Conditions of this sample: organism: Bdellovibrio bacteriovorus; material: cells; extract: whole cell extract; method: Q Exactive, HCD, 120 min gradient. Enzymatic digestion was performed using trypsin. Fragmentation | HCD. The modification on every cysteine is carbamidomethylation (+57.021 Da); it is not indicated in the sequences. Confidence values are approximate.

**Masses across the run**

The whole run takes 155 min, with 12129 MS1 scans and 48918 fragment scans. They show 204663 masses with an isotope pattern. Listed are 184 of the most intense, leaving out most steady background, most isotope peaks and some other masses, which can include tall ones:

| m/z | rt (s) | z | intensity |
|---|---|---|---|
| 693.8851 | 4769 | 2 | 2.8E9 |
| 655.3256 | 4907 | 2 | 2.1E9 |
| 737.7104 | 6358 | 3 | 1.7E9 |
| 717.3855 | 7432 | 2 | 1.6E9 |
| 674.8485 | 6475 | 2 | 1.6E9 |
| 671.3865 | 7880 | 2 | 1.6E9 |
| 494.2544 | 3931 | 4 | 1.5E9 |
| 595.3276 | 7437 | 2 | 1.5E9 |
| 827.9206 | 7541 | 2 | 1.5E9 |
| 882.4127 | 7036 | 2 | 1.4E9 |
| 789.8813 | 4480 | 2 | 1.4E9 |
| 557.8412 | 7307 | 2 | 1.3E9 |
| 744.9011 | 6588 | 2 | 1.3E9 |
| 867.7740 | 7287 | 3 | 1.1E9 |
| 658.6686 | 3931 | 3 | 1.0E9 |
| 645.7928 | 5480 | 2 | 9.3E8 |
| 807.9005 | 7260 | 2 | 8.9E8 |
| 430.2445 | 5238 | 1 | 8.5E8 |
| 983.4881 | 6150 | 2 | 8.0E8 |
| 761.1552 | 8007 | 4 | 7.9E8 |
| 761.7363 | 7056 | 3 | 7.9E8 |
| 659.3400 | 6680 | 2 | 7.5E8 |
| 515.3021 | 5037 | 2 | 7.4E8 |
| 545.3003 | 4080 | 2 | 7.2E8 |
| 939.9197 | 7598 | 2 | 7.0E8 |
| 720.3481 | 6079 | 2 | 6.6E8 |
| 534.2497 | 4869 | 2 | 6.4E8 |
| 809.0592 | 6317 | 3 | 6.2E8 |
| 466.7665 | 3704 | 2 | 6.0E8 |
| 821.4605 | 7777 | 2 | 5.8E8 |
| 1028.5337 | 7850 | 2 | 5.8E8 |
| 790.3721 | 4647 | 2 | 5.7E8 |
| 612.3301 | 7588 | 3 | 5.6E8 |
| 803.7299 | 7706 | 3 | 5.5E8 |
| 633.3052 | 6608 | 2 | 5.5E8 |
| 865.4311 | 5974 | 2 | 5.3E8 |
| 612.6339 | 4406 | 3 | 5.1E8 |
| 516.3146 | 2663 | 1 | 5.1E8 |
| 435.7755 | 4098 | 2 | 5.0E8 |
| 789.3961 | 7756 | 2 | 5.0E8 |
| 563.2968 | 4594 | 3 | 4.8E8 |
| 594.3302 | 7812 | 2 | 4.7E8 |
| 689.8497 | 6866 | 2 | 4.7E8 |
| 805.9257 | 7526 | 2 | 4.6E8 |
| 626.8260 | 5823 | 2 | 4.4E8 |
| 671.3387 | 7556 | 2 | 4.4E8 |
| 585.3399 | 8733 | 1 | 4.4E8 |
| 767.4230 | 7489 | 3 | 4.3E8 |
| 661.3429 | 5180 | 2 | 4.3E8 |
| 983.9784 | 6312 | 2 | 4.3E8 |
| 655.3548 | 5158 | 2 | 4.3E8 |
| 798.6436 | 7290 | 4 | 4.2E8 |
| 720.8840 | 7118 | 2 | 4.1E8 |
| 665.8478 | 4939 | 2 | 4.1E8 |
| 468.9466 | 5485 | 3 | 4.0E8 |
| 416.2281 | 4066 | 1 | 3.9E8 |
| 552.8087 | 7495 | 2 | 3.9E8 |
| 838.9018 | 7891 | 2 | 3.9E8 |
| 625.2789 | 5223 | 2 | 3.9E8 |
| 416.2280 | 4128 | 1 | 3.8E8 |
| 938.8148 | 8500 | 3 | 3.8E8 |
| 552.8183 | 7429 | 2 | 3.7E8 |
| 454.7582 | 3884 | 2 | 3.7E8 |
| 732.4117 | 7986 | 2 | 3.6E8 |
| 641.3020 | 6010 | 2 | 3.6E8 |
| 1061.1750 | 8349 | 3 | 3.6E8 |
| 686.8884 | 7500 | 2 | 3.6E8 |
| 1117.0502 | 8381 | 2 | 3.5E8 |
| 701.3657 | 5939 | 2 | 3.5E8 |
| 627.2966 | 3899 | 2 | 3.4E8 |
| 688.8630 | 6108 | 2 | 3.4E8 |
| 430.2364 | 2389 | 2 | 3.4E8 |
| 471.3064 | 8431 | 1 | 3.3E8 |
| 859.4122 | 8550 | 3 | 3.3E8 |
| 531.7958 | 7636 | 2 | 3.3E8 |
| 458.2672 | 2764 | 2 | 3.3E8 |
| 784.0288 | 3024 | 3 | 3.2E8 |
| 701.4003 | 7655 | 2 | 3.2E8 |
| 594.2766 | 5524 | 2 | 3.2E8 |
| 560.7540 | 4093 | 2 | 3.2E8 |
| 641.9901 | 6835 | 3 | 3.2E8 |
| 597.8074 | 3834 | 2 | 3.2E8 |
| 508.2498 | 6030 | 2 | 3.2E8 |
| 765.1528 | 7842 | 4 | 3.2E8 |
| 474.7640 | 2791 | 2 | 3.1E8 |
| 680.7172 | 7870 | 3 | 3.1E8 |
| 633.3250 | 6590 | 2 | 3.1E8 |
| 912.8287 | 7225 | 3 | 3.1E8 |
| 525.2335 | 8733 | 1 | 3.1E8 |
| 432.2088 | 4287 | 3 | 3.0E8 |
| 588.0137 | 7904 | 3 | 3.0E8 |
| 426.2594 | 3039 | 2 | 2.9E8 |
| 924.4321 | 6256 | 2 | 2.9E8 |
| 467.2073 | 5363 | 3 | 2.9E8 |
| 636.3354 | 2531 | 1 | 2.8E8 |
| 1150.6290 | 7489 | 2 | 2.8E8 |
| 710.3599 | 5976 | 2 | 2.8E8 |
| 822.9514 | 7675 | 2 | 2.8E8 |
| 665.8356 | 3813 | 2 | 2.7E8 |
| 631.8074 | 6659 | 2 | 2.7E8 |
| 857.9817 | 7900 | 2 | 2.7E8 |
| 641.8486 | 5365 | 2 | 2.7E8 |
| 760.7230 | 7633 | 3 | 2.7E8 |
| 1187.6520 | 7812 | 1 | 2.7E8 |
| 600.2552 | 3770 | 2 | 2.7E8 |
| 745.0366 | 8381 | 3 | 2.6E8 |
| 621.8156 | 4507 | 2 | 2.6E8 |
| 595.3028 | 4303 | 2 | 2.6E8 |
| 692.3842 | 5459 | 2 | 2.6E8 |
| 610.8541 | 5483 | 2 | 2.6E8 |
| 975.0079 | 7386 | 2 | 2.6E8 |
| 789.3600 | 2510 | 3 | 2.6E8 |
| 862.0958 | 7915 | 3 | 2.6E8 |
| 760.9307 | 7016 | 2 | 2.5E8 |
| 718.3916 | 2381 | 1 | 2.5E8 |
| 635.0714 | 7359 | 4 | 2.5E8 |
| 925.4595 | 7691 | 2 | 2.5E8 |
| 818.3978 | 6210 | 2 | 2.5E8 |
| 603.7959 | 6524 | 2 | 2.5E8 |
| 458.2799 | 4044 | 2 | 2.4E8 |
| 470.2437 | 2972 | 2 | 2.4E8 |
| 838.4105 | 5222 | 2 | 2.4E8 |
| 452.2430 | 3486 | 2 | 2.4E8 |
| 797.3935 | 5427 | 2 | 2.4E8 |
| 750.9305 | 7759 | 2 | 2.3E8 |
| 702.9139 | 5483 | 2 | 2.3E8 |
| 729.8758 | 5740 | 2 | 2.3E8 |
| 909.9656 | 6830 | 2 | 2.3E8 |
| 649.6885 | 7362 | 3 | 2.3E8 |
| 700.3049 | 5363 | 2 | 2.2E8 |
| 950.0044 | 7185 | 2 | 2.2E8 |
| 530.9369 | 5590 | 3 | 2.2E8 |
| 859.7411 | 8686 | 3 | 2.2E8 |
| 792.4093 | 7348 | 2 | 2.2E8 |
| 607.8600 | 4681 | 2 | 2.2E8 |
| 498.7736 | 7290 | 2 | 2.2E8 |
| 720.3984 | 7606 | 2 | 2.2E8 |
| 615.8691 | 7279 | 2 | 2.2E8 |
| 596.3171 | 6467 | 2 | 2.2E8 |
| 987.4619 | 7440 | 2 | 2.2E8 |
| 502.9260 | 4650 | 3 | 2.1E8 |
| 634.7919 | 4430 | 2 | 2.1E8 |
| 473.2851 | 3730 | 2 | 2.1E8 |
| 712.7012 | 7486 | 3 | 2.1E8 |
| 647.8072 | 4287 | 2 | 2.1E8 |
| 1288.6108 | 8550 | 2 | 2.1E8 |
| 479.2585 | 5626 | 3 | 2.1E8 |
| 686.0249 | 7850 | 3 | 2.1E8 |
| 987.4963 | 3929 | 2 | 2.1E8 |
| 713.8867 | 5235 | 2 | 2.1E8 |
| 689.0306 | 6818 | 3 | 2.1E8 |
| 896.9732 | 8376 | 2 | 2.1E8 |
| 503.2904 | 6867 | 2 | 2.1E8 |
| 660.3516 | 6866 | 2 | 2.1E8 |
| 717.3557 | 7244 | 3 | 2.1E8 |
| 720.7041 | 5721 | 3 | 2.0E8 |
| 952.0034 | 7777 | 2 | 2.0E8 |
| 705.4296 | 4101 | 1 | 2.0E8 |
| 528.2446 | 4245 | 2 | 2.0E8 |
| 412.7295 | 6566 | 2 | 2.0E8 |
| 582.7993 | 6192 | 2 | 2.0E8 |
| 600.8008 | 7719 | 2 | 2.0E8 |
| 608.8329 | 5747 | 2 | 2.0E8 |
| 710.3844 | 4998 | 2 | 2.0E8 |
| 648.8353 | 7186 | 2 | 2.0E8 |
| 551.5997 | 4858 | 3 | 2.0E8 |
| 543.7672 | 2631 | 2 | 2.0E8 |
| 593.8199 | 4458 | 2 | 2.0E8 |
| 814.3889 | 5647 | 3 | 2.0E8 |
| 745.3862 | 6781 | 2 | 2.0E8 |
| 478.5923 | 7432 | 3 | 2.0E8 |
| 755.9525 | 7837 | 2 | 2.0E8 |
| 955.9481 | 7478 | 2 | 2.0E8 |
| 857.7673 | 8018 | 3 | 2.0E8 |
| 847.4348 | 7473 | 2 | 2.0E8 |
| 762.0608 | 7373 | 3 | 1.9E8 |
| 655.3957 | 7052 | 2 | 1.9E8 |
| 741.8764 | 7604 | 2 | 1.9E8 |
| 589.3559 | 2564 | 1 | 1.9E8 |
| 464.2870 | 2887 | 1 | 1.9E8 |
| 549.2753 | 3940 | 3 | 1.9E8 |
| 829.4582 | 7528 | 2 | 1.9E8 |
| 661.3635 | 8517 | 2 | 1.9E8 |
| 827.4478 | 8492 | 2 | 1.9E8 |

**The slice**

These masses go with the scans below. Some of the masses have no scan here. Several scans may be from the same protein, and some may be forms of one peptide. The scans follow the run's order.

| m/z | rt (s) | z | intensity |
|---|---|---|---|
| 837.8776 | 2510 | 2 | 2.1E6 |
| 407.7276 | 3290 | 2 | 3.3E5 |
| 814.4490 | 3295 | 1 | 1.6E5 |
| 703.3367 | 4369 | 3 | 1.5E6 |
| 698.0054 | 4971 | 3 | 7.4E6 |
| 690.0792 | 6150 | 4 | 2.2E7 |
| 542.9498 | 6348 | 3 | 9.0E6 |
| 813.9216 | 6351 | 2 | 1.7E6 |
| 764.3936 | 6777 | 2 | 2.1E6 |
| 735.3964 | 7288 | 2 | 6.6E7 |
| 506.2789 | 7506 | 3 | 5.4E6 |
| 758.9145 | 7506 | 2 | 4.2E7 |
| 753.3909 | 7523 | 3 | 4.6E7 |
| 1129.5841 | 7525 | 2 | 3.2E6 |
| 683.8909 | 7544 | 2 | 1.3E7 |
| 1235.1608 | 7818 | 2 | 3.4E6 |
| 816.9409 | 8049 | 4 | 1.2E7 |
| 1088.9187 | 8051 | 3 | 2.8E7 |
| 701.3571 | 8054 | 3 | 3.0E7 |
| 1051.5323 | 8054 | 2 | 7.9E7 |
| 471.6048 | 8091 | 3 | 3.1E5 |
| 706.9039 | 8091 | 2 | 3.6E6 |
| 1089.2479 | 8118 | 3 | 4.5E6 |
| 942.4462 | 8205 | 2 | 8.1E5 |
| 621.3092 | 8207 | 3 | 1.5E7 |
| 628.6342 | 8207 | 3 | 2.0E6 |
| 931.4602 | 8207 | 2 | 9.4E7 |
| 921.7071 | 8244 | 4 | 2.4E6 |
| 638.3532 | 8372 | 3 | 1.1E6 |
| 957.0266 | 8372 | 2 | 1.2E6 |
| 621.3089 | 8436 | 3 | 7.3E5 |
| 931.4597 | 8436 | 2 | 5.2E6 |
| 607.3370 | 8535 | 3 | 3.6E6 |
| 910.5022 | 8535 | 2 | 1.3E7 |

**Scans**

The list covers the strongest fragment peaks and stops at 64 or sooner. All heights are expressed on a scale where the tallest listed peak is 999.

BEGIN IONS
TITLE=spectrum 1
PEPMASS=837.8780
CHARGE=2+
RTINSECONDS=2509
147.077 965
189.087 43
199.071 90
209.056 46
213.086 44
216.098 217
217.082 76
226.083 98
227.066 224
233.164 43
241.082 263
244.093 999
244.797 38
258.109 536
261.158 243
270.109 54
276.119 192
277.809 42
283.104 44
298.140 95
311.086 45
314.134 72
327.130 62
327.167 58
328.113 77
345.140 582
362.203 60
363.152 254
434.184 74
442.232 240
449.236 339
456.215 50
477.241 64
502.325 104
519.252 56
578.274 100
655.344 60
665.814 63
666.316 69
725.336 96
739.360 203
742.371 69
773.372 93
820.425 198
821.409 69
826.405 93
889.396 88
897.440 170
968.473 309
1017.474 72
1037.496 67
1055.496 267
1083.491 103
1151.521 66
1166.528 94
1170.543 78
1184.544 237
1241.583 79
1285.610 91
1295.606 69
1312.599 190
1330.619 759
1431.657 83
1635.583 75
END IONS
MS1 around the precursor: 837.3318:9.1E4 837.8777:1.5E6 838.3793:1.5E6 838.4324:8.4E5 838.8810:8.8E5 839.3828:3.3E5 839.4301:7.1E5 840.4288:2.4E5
Assignment: NETPSEKPAESAASEQ
ID confidence: firm, 99%
Runners-up: none found
From: Uncharacterized protein (Bd0790, Q6MPQ7)
Fragment assignments:
147.077: y1
276.119: y2
363.152: y3
434.184: y4
889.396: y9
1017.474: y10
1330.619: y13
665.814: y13++
1431.657: y14
244.093: b2
345.140: b3
1083.491: b10
1170.543: b11
1241.583: b12
1312.599: b13
258.109: y2-H2O
226.083: b2-H2O
227.066: b2-NH3
327.130: b3-H2O
328.113: b3-NH3
216.098: a2
1055.496: a10
189.087: internal SE-CO
199.071: internal SE-H2O
217.082: internal SE
298.140: internal PAE
314.134: internal PSE
442.232: internal PSEK
666.316: y13++ isotope

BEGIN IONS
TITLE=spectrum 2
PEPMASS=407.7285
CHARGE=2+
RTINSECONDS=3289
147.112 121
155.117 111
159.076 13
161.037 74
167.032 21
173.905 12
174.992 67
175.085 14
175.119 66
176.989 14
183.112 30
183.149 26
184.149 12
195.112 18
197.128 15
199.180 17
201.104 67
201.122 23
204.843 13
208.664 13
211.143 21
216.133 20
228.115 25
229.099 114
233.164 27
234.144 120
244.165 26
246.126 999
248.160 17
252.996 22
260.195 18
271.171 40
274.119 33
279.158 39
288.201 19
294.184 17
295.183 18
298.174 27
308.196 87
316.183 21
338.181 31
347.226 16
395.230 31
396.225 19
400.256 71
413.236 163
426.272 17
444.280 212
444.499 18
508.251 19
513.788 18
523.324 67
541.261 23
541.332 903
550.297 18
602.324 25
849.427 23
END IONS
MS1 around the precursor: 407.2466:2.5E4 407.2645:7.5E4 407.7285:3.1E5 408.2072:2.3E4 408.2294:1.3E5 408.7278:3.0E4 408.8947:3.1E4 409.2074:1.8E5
Assignment: CLPPISK
ID confidence: firm, 98%
Runners-up: none found
From: FliG protein (fliG, Q6MPH8)
Fragment assignments:
147.112: y1
234.144: y2
347.226: y3
444.280: y4
541.332: y5
271.171: y5++
274.119: b2
216.133: y2-H2O
426.272: y4-H2O
523.324: y5-H2O
246.126: a2
183.112: internal IS-H2O
183.149: internal LP-CO
195.112: internal PP
201.122: internal IS
211.143: internal LP
298.174: internal PIS
308.196: internal LPP
395.230: internal PPIS

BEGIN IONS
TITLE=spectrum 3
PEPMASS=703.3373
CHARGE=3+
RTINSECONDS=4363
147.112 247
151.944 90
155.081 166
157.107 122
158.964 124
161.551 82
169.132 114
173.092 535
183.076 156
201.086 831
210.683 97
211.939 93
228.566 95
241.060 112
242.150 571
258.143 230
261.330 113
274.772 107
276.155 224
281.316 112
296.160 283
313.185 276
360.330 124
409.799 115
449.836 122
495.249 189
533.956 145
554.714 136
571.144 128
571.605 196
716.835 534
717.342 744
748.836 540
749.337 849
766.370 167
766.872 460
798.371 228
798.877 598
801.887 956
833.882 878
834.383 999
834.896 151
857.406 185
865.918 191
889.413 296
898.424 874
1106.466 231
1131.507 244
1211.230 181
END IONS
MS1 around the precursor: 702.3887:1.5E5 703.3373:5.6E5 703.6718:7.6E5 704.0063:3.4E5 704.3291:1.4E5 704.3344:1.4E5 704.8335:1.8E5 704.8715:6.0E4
Assignment: EALQAVYARPNDDEM[Oxidation]IEK
ID confidence: good, 90%
Runners-up: none found
From: Uncharacterized protein (Bd0790, Q6MPQ7)
Fragment assignments:
147.112: y1
276.155: y2
1106.466: y9
748.836: y12++
798.371: y13++
833.882: y14++
201.086: b2
258.143: y2-H2O
716.835: y12-CH4SO++
766.370: y13-CH4SO++
801.887: y14-CH4SO++
889.413: y15-NH3++
183.076: b2-H2O
296.160: b3-H2O
495.249: b5-H2O
173.092: a2
313.185: internal ALQ
717.342: y12-CH4SO++ isotope
749.337: y12++ isotope
834.383: y14++ isotope

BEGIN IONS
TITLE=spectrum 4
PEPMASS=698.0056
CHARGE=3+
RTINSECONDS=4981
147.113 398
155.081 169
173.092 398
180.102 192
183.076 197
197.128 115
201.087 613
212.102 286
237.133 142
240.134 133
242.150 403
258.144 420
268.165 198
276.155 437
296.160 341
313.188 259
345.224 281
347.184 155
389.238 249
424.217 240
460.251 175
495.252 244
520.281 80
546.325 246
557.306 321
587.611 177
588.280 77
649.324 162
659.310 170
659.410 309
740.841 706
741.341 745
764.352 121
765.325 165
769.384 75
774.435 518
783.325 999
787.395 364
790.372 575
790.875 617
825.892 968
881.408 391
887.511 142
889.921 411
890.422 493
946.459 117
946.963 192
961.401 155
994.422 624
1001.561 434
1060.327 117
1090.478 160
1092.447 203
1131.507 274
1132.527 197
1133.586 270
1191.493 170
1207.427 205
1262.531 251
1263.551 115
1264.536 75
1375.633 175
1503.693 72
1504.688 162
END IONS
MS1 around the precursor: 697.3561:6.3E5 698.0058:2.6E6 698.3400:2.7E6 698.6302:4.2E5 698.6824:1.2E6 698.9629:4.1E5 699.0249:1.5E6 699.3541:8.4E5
Against scan 3, the neutral mass is about 16.00 Da lighter. Shared peaks include scan 3's b2, y1 and y2. Moved by the same mass, divided by the ion's charge: scan 3's y9 to 1090.478, y12++ to 740.841, y13++ to 790.372, y14++ to 825.892.
Assignment: EALQAVYARPNDDEMIEK
ID confidence: firm, 99%
Runners-up: none found
From: Uncharacterized protein (Bd0790, Q6MPQ7)
Fragment assignments:
147.113: y1
276.155: y2
389.238: y3
520.281: y4
649.324: y5
764.352: y6
1090.478: y9
659.310: y11++
740.841: y12++
790.372: y13++
825.892: y14++
889.921: y15++
946.459: y16++
201.087: b2
258.144: y2-H2O
881.408: y15-NH3++
183.076: b2-H2O
296.160: b3-H2O
424.217: b4-H2O
495.252: b5-H2O
173.092: a2
313.188: internal ALQ
741.341: y12++ isotope
790.875: y13++ isotope
890.422: y15++ isotope
946.963: y16++ isotope

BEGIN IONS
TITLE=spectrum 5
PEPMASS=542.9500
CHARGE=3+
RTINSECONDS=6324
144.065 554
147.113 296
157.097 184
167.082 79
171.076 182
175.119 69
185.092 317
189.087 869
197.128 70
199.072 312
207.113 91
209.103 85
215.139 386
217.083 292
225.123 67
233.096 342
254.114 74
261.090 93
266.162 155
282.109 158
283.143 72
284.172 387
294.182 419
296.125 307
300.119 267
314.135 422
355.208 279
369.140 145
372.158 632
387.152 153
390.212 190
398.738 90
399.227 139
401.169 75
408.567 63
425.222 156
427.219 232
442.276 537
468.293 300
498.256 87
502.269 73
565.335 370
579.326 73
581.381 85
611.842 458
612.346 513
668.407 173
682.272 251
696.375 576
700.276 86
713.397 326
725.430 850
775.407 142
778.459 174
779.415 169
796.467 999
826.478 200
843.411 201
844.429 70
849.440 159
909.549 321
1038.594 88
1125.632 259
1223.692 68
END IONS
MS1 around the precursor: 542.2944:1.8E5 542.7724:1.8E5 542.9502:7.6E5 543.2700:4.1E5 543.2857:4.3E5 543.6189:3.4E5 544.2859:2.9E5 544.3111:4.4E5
Assignment: DTTSPSEIAGSILAHK
ID confidence: firm, 99%
Runners-up: none found
From: Uncharacterized protein (Bd0790, Q6MPQ7)
Fragment assignments:
147.113: y1
284.172: y2
355.208: y3
468.293: y4
581.381: y5
668.407: y6
725.430: y7
796.467: y8
398.738: y8++
909.549: y9
1038.594: y10
1125.632: y11
611.842: y12++
217.083: b2
266.162: y2-H2O
778.459: y8-H2O
199.072: b2-H2O
300.119: b3-H2O
387.152: b4-H2O
700.276: b7-H2O
189.087: a2
157.097: internal SP-CO
167.082: internal SP-H2O
185.092: internal SP
209.103: internal AH
296.125: internal PSE-H2O
314.135: internal PSE
401.169: internal SPSE
427.219: internal PSEI
498.256: internal PSEIA
612.346: y12++ isotope

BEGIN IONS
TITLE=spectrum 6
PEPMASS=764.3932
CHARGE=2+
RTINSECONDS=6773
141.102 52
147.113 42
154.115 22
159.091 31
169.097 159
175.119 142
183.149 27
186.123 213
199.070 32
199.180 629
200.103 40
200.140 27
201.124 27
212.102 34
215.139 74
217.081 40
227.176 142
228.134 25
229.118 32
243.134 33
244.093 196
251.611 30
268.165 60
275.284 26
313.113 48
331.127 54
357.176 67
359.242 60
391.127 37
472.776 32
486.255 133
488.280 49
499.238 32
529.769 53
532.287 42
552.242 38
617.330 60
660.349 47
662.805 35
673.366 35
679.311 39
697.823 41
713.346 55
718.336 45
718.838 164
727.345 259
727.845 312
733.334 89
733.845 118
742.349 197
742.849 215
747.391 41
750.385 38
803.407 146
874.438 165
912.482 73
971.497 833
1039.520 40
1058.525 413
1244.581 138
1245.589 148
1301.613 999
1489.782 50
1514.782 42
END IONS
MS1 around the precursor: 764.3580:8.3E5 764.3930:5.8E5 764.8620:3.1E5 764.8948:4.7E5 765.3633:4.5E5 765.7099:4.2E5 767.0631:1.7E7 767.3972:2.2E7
Assignment: LIGGESPAWEEALR
ID confidence: firm, 99%
Runners-up: none found
From: FliG protein (fliG, Q6MPH8)
Fragment assignments:
175.119: y1
359.242: y3
488.280: y4
617.330: y5
803.407: y6
874.438: y7
971.497: y8
486.255: y8++
1058.525: y9
529.769: y9++
1244.581: y11
1301.613: y12
227.176: b2
199.180: a2
141.102: internal PA-CO
169.097: internal PA
199.070: internal ES-H2O
217.081: internal ES
228.134: internal IGG
244.093: internal GGE
331.127: internal GGES
357.176: internal IGGE
159.091: imm W
1245.589: y11 isotope

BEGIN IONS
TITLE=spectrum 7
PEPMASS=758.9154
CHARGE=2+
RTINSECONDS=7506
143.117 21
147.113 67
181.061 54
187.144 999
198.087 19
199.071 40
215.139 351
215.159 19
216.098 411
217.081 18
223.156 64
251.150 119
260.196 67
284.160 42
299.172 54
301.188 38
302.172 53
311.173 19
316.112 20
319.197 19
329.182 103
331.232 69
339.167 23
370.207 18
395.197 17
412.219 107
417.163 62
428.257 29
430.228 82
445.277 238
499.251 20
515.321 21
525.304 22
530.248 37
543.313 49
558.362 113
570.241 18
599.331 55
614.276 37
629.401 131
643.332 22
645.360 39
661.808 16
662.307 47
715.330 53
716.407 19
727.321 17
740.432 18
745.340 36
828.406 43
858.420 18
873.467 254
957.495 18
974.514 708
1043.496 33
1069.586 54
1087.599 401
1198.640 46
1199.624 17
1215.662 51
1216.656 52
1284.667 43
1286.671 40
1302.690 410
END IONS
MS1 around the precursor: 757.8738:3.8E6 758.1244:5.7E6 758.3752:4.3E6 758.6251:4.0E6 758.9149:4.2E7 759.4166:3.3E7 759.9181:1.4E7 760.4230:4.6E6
Assignment: TISQLTDEAINALK
ID confidence: firm, 98%
Runners-up: none found
From: Uncharacterized protein (Bd0790, Q6MPQ7)
Fragment assignments:
147.113: y1
260.196: y2
331.232: y3
445.277: y4
558.362: y5
629.401: y6
873.467: y8
974.514: y9
1087.599: y10
1215.662: y11
1302.690: y12
215.139: b2
302.172: b3
430.228: b4
543.313: b5
740.432: y7-H2O
957.495: y9-NH3
1069.586: y10-H2O
1198.640: y11-NH3
599.331: y11-H2O++
1284.667: y12-H2O
643.332: y12-NH3++
284.160: b3-H2O
412.219: b4-H2O
525.304: b5-H2O
187.144: a2
515.321: a5
198.087: internal SQ-H2O
199.071: internal TD-H2O
216.098: internal SQ
217.081: internal TD
299.172: internal AIN
311.173: internal ISQ-H2O
316.112: internal DEA
329.182: internal ISQ
370.207: internal AINA
417.163: internal TDEA
1216.656: y11 isotope

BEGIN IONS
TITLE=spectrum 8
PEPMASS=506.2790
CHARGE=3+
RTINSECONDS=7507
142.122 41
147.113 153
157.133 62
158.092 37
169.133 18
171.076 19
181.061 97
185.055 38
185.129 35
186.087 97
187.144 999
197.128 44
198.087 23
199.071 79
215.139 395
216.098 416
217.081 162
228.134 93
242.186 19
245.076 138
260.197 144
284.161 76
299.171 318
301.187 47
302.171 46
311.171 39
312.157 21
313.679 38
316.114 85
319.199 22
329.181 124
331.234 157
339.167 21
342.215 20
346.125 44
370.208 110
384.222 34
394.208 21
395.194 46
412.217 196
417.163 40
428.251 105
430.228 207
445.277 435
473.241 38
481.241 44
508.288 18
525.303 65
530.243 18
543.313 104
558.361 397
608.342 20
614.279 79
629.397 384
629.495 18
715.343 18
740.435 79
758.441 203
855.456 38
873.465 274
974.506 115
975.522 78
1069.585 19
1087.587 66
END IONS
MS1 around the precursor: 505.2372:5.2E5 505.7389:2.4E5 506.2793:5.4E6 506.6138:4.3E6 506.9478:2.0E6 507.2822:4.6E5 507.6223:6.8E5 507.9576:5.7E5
Same neutral mass as scan 7, at another charge and at about the same time. The peaks in common include scan 7's y2, y3, y4, y5, y6, y8, y9 and y10.
Assignment: TISQLTDEAINALK
ID confidence: firm, 98%
Runners-up: none found
From: Uncharacterized protein (Bd0790, Q6MPQ7)
Fragment assignments:
147.113: y1
260.197: y2
331.234: y3
445.277: y4
558.361: y5
629.397: y6
758.441: y7
873.465: y8
974.506: y9
1087.587: y10
215.139: b2
302.171: b3
430.228: b4
543.313: b5
242.186: y2-H2O
428.251: y4-NH3
740.435: y7-H2O
855.456: y8-H2O
1069.585: y10-H2O
197.128: b2-H2O
284.161: b3-H2O
412.217: b4-H2O
525.303: b5-H2O
187.144: a2
157.133: internal AI-CO
158.092: internal NA-CO
185.129: internal AI
186.087: internal NA
198.087: internal SQ-H2O
199.071: internal TD-H2O
216.098: internal SQ
217.081: internal TD
228.134: internal IN
245.076: internal DE
299.171: internal AIN
311.171: internal ISQ-H2O
316.114: internal DEA
329.181: internal ISQ
346.125: internal TDE
370.208: internal AINA
417.163: internal TDEA

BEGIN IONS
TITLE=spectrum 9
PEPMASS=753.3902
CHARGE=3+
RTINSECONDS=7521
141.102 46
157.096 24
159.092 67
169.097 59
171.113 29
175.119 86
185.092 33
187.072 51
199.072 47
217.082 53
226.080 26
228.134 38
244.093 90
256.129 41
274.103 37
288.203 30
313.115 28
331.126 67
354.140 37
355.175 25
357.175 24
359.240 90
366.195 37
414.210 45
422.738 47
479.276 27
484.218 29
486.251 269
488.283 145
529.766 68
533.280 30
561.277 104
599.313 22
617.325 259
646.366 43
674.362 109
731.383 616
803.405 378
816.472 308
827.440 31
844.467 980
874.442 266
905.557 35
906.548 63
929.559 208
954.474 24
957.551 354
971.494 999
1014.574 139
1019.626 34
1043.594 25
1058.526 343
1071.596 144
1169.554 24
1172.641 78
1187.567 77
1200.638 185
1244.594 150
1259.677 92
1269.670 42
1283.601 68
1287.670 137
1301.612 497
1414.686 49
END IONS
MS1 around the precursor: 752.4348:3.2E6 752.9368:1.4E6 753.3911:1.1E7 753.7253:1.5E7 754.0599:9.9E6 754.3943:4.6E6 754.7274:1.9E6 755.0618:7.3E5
Against scan 6, this peptide measures about 730.38 Da heavier. Recurring here: scan 6's y6, y7, y8, y8++, y9, y9++, y11 and y12. Shifted by that mass: that scan's b2 to 957.551 (b8 here).
Assignment: REQFLGLIGGESPAWEEALR
ID confidence: firm, 99%
Runners-up: none found
From: FliG protein (fliG, Q6MPH8)
Fragment assignments:
175.119: y1
288.203: y2
359.240: y3
488.283: y4
617.325: y5
803.405: y6
874.442: y7
971.494: y8
486.251: y8++
1058.526: y9
529.766: y9++
1187.567: y10
1244.594: y11
1301.612: y12
1414.686: y13
414.210: b3
561.277: b4
674.362: b5
731.383: b6
366.195: b6++
844.467: b7
422.738: b7++
957.551: b8
479.276: b8++
1014.574: b9
1071.596: b10
1200.638: b11
1287.670: b12
599.313: y5-H2O
954.474: y8-NH3
1169.554: y10-H2O
1283.601: y12-H2O
827.440: b7-NH3
1269.670: b12-H2O
533.280: a4
646.366: a5
816.472: a7
929.559: a8
1043.594: a10
1172.641: a11
1259.677: a12
141.102: internal PA-CO
157.096: internal SP-CO
169.097: internal PA
171.113: internal LG
185.092: internal SP
187.072: internal GE
199.072: internal ES-H2O
217.082: internal ES
226.080: internal GGE-H2O
228.134: internal IGG
244.093: internal GGE
256.129: internal SPA
274.103: internal GES
331.126: internal GGES
355.175: internal PAW
357.175: internal IGGE
484.218: internal PAWE
159.092: imm W

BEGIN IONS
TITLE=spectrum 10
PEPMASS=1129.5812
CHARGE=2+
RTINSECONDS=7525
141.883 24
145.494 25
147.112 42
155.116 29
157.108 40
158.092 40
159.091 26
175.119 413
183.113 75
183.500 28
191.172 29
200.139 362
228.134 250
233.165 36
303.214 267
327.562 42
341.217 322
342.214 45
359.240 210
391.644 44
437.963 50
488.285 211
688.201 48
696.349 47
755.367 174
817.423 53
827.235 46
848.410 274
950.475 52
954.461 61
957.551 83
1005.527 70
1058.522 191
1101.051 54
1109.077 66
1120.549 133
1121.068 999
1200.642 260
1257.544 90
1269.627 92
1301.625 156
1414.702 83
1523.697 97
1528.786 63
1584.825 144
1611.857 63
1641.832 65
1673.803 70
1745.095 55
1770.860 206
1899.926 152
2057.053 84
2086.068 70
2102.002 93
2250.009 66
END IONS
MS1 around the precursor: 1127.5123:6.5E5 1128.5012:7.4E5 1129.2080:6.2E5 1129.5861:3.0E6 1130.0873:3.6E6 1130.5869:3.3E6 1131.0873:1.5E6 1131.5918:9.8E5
The same neutral mass as scan 9, in a different charge state and at about the same time. The peaks in common include scan 9's b8, b11, y1, y3, y4, y9, y12 and y13.
Assignment: REQFLGLIGGESPAWEEALR
ID confidence: good, 90%
Runners-up: none found
From: FliG protein (fliG, Q6MPH8)
Fragment assignments:
175.119: y1
359.240: y3
488.285: y4
1058.522: y9
1301.625: y12
1414.702: y13
1584.825: y15
957.551: b8
1200.642: b11
1641.832: b15
1770.860: b16
1899.926: b17
950.475: b17++
157.108: y1-H2O
158.092: y1-NH3
342.214: y3-NH3
954.461: y8-NH3
1121.068: precursor-NH3++
228.134: internal IGG
341.217: internal GLIG
159.091: imm W

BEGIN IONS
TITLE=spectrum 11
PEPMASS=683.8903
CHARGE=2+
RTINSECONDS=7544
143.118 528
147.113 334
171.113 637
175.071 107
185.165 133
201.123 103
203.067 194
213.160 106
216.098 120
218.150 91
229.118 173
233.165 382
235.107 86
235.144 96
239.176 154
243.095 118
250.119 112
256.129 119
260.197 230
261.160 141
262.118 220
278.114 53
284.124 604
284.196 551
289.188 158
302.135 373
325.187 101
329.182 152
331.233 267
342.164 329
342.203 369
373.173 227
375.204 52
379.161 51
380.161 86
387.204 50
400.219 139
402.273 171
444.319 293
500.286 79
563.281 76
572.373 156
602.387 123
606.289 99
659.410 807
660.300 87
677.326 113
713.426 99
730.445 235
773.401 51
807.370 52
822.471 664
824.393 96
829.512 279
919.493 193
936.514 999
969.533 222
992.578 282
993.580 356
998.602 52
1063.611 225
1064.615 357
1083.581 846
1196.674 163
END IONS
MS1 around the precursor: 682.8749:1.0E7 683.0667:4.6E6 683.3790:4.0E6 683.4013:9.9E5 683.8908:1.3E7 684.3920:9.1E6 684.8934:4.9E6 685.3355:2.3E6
Assignment: GLLFNYSQLALK
ID confidence: firm, 99%
Runners-up: none found
From: Uncharacterized protein (Bd0790, Q6MPQ7)
Fragment assignments:
147.113: y1
260.197: y2
331.233: y3
444.319: y4
572.373: y5
659.410: y6
822.471: y7
936.514: y8
1083.581: y9
1196.674: y10
171.113: b2
284.196: b3
919.493: y8-NH3
143.118: a2
216.098: internal SQ
233.165: internal LF-CO
250.119: internal NY-CO
261.160: internal LF
262.118: internal FN
278.114: internal NY
329.182: internal SQL
375.204: internal LFN
379.161: internal YSQ
400.219: internal SQLA

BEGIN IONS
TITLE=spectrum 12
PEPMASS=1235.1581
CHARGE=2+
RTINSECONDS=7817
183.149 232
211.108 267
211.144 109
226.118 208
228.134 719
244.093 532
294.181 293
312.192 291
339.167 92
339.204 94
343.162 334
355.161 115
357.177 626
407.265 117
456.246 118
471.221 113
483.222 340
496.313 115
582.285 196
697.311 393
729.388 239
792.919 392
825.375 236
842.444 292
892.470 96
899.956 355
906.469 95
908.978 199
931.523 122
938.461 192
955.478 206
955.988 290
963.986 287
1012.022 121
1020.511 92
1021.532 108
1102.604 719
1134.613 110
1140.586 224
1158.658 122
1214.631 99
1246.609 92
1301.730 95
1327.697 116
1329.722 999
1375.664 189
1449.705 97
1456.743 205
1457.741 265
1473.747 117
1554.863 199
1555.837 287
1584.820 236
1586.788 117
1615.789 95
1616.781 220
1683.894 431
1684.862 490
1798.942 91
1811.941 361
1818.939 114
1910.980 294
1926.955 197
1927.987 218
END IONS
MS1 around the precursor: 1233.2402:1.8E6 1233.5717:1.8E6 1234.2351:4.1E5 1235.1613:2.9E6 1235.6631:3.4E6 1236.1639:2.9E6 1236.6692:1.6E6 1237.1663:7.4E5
Assignment: VQPLTLANALHGNPQEQVDQLLA
ID confidence: fair, 80%
Runners-up: none found
From: FliG protein (fliG, Q6MPH8), if the peptide is right
Fragment assignments:
1140.586: y10
228.134: b2
1158.658: b11
1329.722: b13
1683.894: b16
842.444: b16++
1811.941: b17
906.469: b17++
1910.980: b18
1615.789: y15-NH3
211.108: b2-NH3
1301.730: a13
294.181: internal PLT-H2O
312.192: internal PLT
339.167: internal EQV-H2O
339.204: internal QPL
343.162: internal QVD
355.161: internal PQE
357.177: internal EQV
456.246: internal VDQL
471.221: internal QVDQ
483.222: internal PQEQ
496.313: internal PLTLA
582.285: internal PQEQV
697.311: internal PQEQVD

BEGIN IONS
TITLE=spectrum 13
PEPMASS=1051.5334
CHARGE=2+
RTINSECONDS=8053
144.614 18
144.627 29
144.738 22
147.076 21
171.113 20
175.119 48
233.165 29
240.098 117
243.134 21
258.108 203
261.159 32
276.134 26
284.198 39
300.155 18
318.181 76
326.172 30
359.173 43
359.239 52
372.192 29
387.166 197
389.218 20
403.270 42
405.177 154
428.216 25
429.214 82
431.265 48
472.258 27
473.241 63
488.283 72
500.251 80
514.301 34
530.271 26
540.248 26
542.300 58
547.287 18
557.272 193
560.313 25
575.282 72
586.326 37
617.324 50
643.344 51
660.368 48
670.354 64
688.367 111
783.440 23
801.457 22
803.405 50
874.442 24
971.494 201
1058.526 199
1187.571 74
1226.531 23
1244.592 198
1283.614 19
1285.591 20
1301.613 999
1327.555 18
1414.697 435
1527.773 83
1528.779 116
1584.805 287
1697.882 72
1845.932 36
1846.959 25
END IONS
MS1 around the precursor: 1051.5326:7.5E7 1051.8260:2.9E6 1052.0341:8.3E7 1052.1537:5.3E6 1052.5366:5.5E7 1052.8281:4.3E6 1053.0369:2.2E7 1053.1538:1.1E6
Against scan 10, this peptide measures about 156.10 Da lighter. Recurring here: scan 10's y1, y3, y4, y9, y12, y13 and y15. Moved by the same mass: that scan's b8 to 801.457 (b7 here).
Assignment: EQFLGLIGGESPAWEEALR
ID confidence: firm, 99%
Runners-up: none found
From: FliG protein (fliG, Q6MPH8)
Fragment assignments:
175.119: y1
359.239: y3
488.283: y4
617.324: y5
803.405: y6
874.442: y7
971.494: y8
1058.526: y9
1187.571: y10
1244.592: y11
1301.613: y12
1414.697: y13
1527.773: y14
1584.805: y15
1697.882: y16
258.108: b2
405.177: b3
575.282: b5
688.367: b6
801.457: b7
240.098: b2-H2O
387.166: b3-H2O
500.251: b4-H2O
557.272: b5-H2O
670.354: b6-H2O
783.440: b7-H2O
547.287: a5
660.368: a6
171.113: internal LG
233.165: internal FL-CO
261.159: internal FL
276.134: internal QF
284.198: internal LGL
318.181: internal FLG
389.218: internal QFL
431.265: internal FLGL
1528.779: y14 isotope

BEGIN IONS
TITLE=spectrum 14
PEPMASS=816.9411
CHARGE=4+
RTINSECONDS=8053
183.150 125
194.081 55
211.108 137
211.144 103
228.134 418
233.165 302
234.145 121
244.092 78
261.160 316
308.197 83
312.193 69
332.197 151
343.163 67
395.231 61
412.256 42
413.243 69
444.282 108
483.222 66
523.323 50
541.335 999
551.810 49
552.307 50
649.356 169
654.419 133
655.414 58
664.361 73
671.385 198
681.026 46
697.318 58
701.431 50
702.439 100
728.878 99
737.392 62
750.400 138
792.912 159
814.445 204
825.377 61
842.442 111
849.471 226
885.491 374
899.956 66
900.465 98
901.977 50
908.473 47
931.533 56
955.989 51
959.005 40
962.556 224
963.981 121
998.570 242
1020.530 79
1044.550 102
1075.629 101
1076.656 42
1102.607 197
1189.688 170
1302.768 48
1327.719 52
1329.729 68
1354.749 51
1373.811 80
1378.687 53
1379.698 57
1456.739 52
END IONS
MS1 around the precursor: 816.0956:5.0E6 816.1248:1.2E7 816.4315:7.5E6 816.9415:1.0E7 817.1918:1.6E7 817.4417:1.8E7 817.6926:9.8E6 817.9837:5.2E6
Compared with scan 2, this peptide measures about 2450.29 Da heavier. Recurring here: scan 2's y2, y4 and y5.
Assignment: VQPLTLANALHGNPQEQVDQLLACLPPISK
ID confidence: good, 90%
Runners-up: none found
From: FliG protein (fliG, Q6MPH8)
Fragment assignments:
234.145: y2
444.282: y4
541.335: y5
654.419: y6
814.445: y7
885.491: y8
998.570: y9
1354.749: y12
228.134: b2
1329.729: b13
842.442: b16++
523.323: y5-H2O
211.108: b2-NH3
308.197: internal LPP
312.193: internal PLT
343.163: internal QVD
395.231: internal PPIS
483.222: internal PQEQ
697.318: internal PQEQVD

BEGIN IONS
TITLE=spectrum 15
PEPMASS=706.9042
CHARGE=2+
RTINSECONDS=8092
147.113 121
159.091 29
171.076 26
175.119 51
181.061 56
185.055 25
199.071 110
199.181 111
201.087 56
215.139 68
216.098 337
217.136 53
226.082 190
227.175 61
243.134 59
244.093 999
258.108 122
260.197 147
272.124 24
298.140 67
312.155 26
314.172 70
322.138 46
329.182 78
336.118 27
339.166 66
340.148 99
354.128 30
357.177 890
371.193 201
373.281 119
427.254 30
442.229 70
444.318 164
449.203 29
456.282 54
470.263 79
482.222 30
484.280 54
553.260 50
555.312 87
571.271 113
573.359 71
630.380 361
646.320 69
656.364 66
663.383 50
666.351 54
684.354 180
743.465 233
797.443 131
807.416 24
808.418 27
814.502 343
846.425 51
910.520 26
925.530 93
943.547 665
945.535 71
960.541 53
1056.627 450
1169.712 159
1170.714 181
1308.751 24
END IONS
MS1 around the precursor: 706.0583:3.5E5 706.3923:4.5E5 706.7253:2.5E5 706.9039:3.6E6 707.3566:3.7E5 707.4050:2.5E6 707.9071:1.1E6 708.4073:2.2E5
Assignment: NELIEALGEAILK
ID confidence: firm, 99%
Runners-up: none found
From: Redox-sensitive transcriptional activator (oxyR, Q6MK93)
Fragment assignments:
147.113: y1
260.197: y2
373.281: y3
444.318: y4
573.359: y5
630.380: y6
743.465: y7
814.502: y8
943.547: y9
1056.627: y10
1169.712: y11
244.093: b2
357.177: b3
470.263: b4
925.530: y9-H2O
226.082: b2-H2O
339.166: b3-H2O
340.148: b3-NH3
216.098: a2
329.182: a3
199.181: internal LI-CO
201.087: internal EA
215.139: internal EL-CO
227.175: internal LI
243.134: internal EL
258.108: internal GEA
314.172: internal IEA
371.193: internal EALG
427.254: internal LIEA
1170.714: y11 isotope

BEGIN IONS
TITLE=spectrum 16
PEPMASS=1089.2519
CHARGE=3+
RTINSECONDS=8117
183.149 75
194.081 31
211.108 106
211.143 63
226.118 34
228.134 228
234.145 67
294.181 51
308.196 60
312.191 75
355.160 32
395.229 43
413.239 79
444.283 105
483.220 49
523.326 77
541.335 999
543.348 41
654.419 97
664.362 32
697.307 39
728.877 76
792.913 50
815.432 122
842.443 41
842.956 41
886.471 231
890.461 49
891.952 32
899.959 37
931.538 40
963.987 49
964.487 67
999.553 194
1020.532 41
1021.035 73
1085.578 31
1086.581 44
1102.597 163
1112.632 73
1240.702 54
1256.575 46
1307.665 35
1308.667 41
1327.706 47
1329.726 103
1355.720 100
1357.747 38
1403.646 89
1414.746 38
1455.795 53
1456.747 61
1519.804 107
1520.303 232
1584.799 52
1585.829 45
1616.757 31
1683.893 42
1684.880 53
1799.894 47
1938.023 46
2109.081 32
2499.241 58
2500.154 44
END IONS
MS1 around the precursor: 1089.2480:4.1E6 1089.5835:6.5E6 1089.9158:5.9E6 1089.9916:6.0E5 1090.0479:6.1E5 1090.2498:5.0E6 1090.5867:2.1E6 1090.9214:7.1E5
Assignment: unassigned

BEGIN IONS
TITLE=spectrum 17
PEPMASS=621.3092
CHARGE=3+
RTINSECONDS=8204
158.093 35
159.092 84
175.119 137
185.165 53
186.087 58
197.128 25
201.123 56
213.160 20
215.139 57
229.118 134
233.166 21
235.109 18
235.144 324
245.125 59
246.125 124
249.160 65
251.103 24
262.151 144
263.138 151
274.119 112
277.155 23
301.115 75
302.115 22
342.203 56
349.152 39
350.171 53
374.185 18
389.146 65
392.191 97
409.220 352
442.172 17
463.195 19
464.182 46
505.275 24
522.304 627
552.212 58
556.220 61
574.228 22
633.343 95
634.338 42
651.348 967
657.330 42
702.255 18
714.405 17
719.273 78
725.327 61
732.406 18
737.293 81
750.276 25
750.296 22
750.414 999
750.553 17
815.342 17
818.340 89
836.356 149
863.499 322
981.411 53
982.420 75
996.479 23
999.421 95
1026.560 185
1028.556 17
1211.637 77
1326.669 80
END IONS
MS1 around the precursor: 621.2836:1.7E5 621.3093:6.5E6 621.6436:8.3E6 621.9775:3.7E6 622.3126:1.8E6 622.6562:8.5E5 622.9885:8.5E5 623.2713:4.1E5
Assignment: VYSWDGQYLVEIFSR
ID confidence: firm, 99%
Runners-up: none found
From: FliG protein (fliG, Q6MPH8)
Fragment assignments:
175.119: y1
262.151: y2
409.220: y3
522.304: y4
651.348: y5
750.414: y6
863.499: y7
1026.560: y8
1211.637: y10
1326.669: y11
263.138: b2
350.171: b3
836.356: b7
999.421: b8
158.093: y1-NH3
392.191: y3-NH3
505.275: y4-NH3
732.406: y6-H2O
818.340: b7-H2O
981.411: b8-H2O
235.144: a2
185.165: internal LV-CO
186.087: internal GQ
201.123: internal VE-CO
213.160: internal LV
229.118: internal VE
235.109: internal FS
246.125: internal SW-CO
249.160: internal YL-CO
251.103: internal YS
274.119: internal SW
277.155: internal YL
301.115: internal DGQ
302.115: internal WD
342.203: internal LVE
349.152: internal GQY
389.146: internal SWD
552.212: internal YSWD
159.092: imm W

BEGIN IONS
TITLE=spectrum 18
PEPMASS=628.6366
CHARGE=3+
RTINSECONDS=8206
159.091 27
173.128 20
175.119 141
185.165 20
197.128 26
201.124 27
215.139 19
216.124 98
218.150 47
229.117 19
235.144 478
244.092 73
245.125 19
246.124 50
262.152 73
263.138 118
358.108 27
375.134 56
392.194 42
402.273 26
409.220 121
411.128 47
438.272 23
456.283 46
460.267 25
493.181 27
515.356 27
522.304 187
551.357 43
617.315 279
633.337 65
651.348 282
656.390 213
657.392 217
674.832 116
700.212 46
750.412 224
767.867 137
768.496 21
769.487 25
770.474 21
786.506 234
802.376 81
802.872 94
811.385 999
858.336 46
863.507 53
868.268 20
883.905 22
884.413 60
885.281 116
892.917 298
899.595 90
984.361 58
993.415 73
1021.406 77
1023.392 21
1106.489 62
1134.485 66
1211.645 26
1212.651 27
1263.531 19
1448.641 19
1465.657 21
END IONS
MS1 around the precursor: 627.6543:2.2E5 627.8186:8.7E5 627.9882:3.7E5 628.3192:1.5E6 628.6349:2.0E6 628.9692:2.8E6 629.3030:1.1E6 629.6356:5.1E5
Relative to scan 17, the neutral mass is about 21.98 Da heavier. The peaks in common include scan 17's y1, y2, y3, y4, y5, y6, y7 and y10. Shifted by that mass: that scan's b7 to 858.336, b8 to 1021.406.
Assignment: VYSWDGQYLVEIFSR, carrying a sodium ion in place of a proton (+21.982 Da) at an undetermined site
ID confidence: good, 90%
Runners-up: none found
From: FliG protein (fliG, Q6MPH8)
Fragment assignments:
175.119: y1
262.152: y2
409.220: y3
522.304: y4
651.348: y5
750.412: y6
863.507: y7
1211.645: y10
674.832: y11++
767.867: y12++
811.385: y13++
892.917: y14++
263.138: b2
858.336: b7
1021.406: b8
1134.485: b9
392.194: y3-NH3
633.337: y5-H2O
802.376: y13-H2O++
802.872: y13-NH3++
883.905: y14-H2O++
884.413: y14-NH3++
235.144: a2
993.415: a8
1106.489: a9
201.124: internal VE-CO
229.117: internal VE
411.128: internal SWD[Cation:Na]
159.091: imm W
1212.651: y10 isotope

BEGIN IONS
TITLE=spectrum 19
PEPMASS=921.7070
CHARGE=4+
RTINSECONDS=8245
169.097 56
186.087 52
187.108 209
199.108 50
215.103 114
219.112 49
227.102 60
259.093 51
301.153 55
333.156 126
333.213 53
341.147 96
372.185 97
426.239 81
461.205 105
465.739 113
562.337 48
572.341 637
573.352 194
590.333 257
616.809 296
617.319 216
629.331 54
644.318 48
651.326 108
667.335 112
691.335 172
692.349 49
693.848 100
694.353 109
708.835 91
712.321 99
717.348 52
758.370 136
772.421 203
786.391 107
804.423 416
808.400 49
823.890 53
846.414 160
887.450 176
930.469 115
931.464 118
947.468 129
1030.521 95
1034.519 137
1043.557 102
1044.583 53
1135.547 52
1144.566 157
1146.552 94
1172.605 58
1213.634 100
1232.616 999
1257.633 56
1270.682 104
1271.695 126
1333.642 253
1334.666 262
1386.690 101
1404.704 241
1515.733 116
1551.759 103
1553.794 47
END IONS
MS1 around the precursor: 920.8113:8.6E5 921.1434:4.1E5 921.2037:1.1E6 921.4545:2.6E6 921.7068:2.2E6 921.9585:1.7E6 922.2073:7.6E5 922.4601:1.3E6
Assignment: VDPELHIPENIEEM[Oxidation]LSVNAFATPTFDSEPVAKK
ID confidence: fair, 80%
Runners-up: none found
From: a variant or close relative of FliG protein (fliG, Q6MPH8), if the peptide is right
Fragment assignments:
215.103: b2
691.335: b6
804.423: b7
1030.521: b9
1144.566: b10
629.331: b11++
1386.690: b12
693.848: b12++
1515.733: b13
758.370: b13++
187.108: a2
694.353: b12++ isotope

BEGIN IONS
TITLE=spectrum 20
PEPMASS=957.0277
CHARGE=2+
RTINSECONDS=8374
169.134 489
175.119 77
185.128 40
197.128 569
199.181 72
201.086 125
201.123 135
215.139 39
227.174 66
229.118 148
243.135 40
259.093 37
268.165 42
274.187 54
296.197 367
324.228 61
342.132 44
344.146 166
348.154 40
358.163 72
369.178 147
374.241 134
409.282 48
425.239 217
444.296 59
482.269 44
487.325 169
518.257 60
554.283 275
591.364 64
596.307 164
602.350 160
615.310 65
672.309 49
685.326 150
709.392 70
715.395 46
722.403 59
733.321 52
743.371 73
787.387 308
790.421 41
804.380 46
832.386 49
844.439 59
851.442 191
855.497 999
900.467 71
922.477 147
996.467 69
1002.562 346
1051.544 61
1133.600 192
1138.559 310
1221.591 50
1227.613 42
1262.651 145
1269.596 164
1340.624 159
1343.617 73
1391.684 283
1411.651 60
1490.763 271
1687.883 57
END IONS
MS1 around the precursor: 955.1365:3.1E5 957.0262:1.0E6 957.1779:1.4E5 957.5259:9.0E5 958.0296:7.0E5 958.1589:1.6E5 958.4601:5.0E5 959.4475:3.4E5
Assignment: LLPVVEEMFPGVDLNIK
ID confidence: firm, 99%
Runners-up: none found
From: Redox-sensitive transcriptional activator (oxyR, Q6MK93)
Fragment assignments:
374.241: y3
487.325: y4
602.350: y5
855.497: y8
1002.562: y9
1133.600: y10
1262.651: y11
1391.684: y12
1490.763: y13
227.174: b2
324.228: b3
199.181: a2
296.197: internal PVV
358.163: internal VEE
369.178: internal PGVD
409.282: internal LPVV
425.239: internal PVVE
554.283: internal PVVEE
596.307: internal PGVDLN
685.326: internal PVVEEM

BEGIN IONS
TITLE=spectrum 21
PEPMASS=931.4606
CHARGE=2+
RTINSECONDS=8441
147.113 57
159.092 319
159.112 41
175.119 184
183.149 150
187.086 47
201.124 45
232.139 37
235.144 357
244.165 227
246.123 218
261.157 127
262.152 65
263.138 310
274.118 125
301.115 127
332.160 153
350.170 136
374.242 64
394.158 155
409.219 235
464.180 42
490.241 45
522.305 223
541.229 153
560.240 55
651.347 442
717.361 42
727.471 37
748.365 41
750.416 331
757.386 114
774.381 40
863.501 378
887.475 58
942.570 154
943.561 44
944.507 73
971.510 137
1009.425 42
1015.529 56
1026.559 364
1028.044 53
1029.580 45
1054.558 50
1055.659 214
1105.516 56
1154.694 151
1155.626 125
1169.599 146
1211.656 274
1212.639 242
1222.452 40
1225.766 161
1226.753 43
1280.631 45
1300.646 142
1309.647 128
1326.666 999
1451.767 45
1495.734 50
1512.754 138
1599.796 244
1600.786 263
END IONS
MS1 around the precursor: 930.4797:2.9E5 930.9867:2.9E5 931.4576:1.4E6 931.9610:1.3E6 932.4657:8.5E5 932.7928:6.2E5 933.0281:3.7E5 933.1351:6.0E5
The same neutral mass as scan 17, at another charge, but 4 min later. The peaks in common include that scan's y3, y4, y5, y6, y7, y8, y10 and y11.
Assignment: VYSWDGQYLVEIFSR
ID confidence: firm, 99%
Runners-up: none found
From: FliG protein (fliG, Q6MPH8)
Fragment assignments:
175.119: y1
262.152: y2
409.219: y3
522.305: y4
651.347: y5
750.416: y6
863.501: y7
1026.559: y8
1211.656: y10
1326.666: y11
1512.754: y12
1599.796: y13
263.138: b2
350.170: b3
1600.786: b13
1309.647: y11-NH3
1495.734: y12-NH3
748.365: y12-NH3++
332.160: b3-H2O
235.144: a2
246.123: internal SW-CO
274.118: internal SW
301.115: internal DGQ
464.180: internal DGQY
159.092: imm W

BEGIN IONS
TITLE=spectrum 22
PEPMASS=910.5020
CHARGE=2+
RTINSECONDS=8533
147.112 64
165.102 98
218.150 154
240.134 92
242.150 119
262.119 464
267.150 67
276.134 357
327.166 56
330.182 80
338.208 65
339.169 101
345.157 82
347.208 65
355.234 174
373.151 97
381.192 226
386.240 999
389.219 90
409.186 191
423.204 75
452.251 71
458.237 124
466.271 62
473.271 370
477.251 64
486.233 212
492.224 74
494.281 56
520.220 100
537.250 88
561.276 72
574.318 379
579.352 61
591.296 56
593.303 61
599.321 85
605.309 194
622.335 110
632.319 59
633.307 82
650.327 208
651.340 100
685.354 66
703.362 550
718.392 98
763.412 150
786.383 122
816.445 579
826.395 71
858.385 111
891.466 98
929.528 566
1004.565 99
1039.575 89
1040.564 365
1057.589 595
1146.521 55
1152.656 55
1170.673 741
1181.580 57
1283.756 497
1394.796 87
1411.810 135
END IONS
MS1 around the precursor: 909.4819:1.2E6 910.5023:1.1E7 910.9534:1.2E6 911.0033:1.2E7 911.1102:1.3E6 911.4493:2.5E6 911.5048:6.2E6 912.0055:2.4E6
Assignment: GGFFQLLQLLETSPAAK
ID confidence: firm, 99%
Runners-up: none found
From: FliG protein (fliG, Q6MPH8)
Fragment assignments:
147.112: y1
218.150: y2
386.240: y4
473.271: y5
574.318: y6
703.362: y7
816.445: y8
929.528: y9
1057.589: y10
1170.673: y11
1283.756: y12
1411.810: y13
262.119: b3
409.186: b4
537.250: b5
650.327: b6
763.412: b7
891.466: b8
1004.565: b9
685.354: y7-H2O
1039.575: y10-H2O
1040.564: y10-NH3
1152.656: y11-H2O
1394.796: y13-NH3
520.220: b5-NH3
632.319: b6-H2O
633.307: b6-NH3
381.192: a4
622.335: a6
240.134: internal PAA
242.150: internal QL
276.134: internal FQ
327.166: internal SPAA
355.234: internal QLL
389.219: internal FQL
423.204: internal FFQ

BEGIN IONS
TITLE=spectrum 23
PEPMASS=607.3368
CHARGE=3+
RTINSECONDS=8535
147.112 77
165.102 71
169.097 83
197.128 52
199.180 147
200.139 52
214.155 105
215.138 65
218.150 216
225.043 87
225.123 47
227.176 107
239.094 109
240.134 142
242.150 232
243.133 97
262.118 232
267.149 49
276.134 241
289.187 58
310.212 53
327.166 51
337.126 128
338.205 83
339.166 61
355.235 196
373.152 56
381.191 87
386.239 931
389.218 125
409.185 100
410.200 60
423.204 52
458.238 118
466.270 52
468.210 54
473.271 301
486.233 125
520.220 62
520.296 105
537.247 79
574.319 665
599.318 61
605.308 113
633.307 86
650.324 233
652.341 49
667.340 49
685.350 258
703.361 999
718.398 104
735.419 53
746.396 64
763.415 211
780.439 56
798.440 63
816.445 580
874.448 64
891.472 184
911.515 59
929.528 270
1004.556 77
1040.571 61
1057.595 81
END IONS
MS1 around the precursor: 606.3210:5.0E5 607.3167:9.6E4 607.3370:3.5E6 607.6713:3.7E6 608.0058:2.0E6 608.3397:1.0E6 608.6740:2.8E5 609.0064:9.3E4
Same neutral mass as scan 22, at another charge and at about the same time. Recurring here: scan 22's y2, y4, y5, y6, y7, y8, y9 and y10.
Assignment: GGFFQLLQLLETSPAAK
ID confidence: firm, 99%
Runners-up: none found
From: FliG protein (fliG, Q6MPH8)
Fragment assignments:
147.112: y1
218.150: y2
289.187: y3
386.239: y4
473.271: y5
574.319: y6
703.361: y7
816.445: y8
929.528: y9
1057.595: y10
262.118: b3
409.185: b4
537.247: b5
650.324: b6
763.415: b7
891.472: b8
1004.556: b9
200.139: y2-H2O
685.350: y7-H2O
798.440: y8-H2O
911.515: y9-H2O
1040.571: y10-NH3
520.296: y10-H2O++
520.220: b5-NH3
633.307: b6-NH3
874.448: b8-NH3
381.191: a4
735.419: a7
169.097: internal PA
199.180: internal LL-CO
214.155: internal QL-CO
215.138: internal LE-CO
225.123: internal LE-H2O
227.176: internal LL
240.134: internal PAA
242.150: internal QL
243.133: internal LE
276.134: internal FQ
327.166: internal SPAA
355.235: internal QLL
389.218: internal FQL
423.204: internal FFQ

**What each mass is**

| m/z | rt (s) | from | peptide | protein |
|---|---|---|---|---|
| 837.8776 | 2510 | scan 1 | NETPSEKPAESAASEQ | Uncharacterized protein (Q6MPQ7) |
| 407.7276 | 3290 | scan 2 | CLPPISK | fliG |
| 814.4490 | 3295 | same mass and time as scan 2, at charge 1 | CLPPISK | fliG |
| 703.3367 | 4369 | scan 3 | EALQAVYARPNDDEM[Oxidation]IEK | Uncharacterized protein (Q6MPQ7) |
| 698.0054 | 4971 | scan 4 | EALQAVYARPNDDEMIEK | Uncharacterized protein (Q6MPQ7) |
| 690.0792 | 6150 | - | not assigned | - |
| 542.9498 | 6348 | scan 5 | DTTSPSEIAGSILAHK | Uncharacterized protein (Q6MPQ7) |
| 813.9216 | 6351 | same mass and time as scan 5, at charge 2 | DTTSPSEIAGSILAHK | Uncharacterized protein (Q6MPQ7) |
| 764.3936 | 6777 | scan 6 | LIGGESPAWEEALR | fliG |
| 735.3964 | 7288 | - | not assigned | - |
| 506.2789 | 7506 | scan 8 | TISQLTDEAINALK | Uncharacterized protein (Q6MPQ7) |
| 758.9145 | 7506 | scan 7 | TISQLTDEAINALK | Uncharacterized protein (Q6MPQ7) |
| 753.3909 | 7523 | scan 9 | REQFLGLIGGESPAWEEALR | fliG |
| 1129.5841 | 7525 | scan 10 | REQFLGLIGGESPAWEEALR | fliG |
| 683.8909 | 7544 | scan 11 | GLLFNYSQLALK | Uncharacterized protein (Q6MPQ7) |
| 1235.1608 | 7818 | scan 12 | VQPLTLANALHGNPQEQVDQLLA (uncertain) | fliG, if the peptide is right |
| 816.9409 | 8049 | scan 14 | VQPLTLANALHGNPQEQVDQLLACLPPISK | fliG |
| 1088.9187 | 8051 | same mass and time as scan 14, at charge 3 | VQPLTLANALHGNPQEQVDQLLACLPPISK | fliG |
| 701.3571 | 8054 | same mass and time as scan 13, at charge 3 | EQFLGLIGGESPAWEEALR | fliG |
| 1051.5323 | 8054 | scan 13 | EQFLGLIGGESPAWEEALR | fliG |
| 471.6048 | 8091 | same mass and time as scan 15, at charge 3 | NELIEALGEAILK | oxyR |
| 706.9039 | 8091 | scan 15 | NELIEALGEAILK | oxyR |
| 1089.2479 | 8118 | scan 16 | not assigned | - |
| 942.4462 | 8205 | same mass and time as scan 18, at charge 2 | VYSWDGQYLVEIFSR with a sodium ion in place of a proton (+21.982 Da) (unlocalised) | fliG |
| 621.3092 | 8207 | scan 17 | VYSWDGQYLVEIFSR | fliG |
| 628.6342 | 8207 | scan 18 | VYSWDGQYLVEIFSR with a sodium ion in place of a proton (+21.982 Da); the site is not settled | fliG |
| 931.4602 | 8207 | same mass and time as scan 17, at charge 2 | VYSWDGQYLVEIFSR | fliG |
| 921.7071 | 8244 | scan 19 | VDPELHIPENIEEM[Oxidation]LSVNAFATPTFDSEPVAKK (uncertain) | a variant or close relative of fliG, if the peptide is right |
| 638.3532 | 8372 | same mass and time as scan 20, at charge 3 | LLPVVEEMFPGVDLNIK | oxyR |
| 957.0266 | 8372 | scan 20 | LLPVVEEMFPGVDLNIK | oxyR |
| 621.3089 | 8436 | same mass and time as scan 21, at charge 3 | VYSWDGQYLVEIFSR | fliG |
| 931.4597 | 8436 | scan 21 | VYSWDGQYLVEIFSR | fliG |
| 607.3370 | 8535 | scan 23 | GGFFQLLQLLETSPAAK | fliG |
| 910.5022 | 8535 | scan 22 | GGFFQLLQLLETSPAAK | fliG |

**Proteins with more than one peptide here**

- Scans 1, 3, 4, 5, 7, 8 and 11: 5 peptides of Uncharacterized protein (Bd0790, Q6MPQ7). These scans cover residues 23-34, 63-80, 98-111 and 174-205 of its 205 residues.
- Scans 2, 6, 9, 10, 13, 14, 17, 18, 21, 22 and 23: 7 peptides of FliG protein (fliG, Q6MPH8). These scans cover residues 76-112 and 121-165 of its 292 residues. Scans 12 and 19 may belong here too.
- Scans 15 and 20: 2 peptides of Redox-sensitive transcriptional activator (oxyR, Q6MK93). These scans cover residues 116-132 and 287-299 of its 319 residues.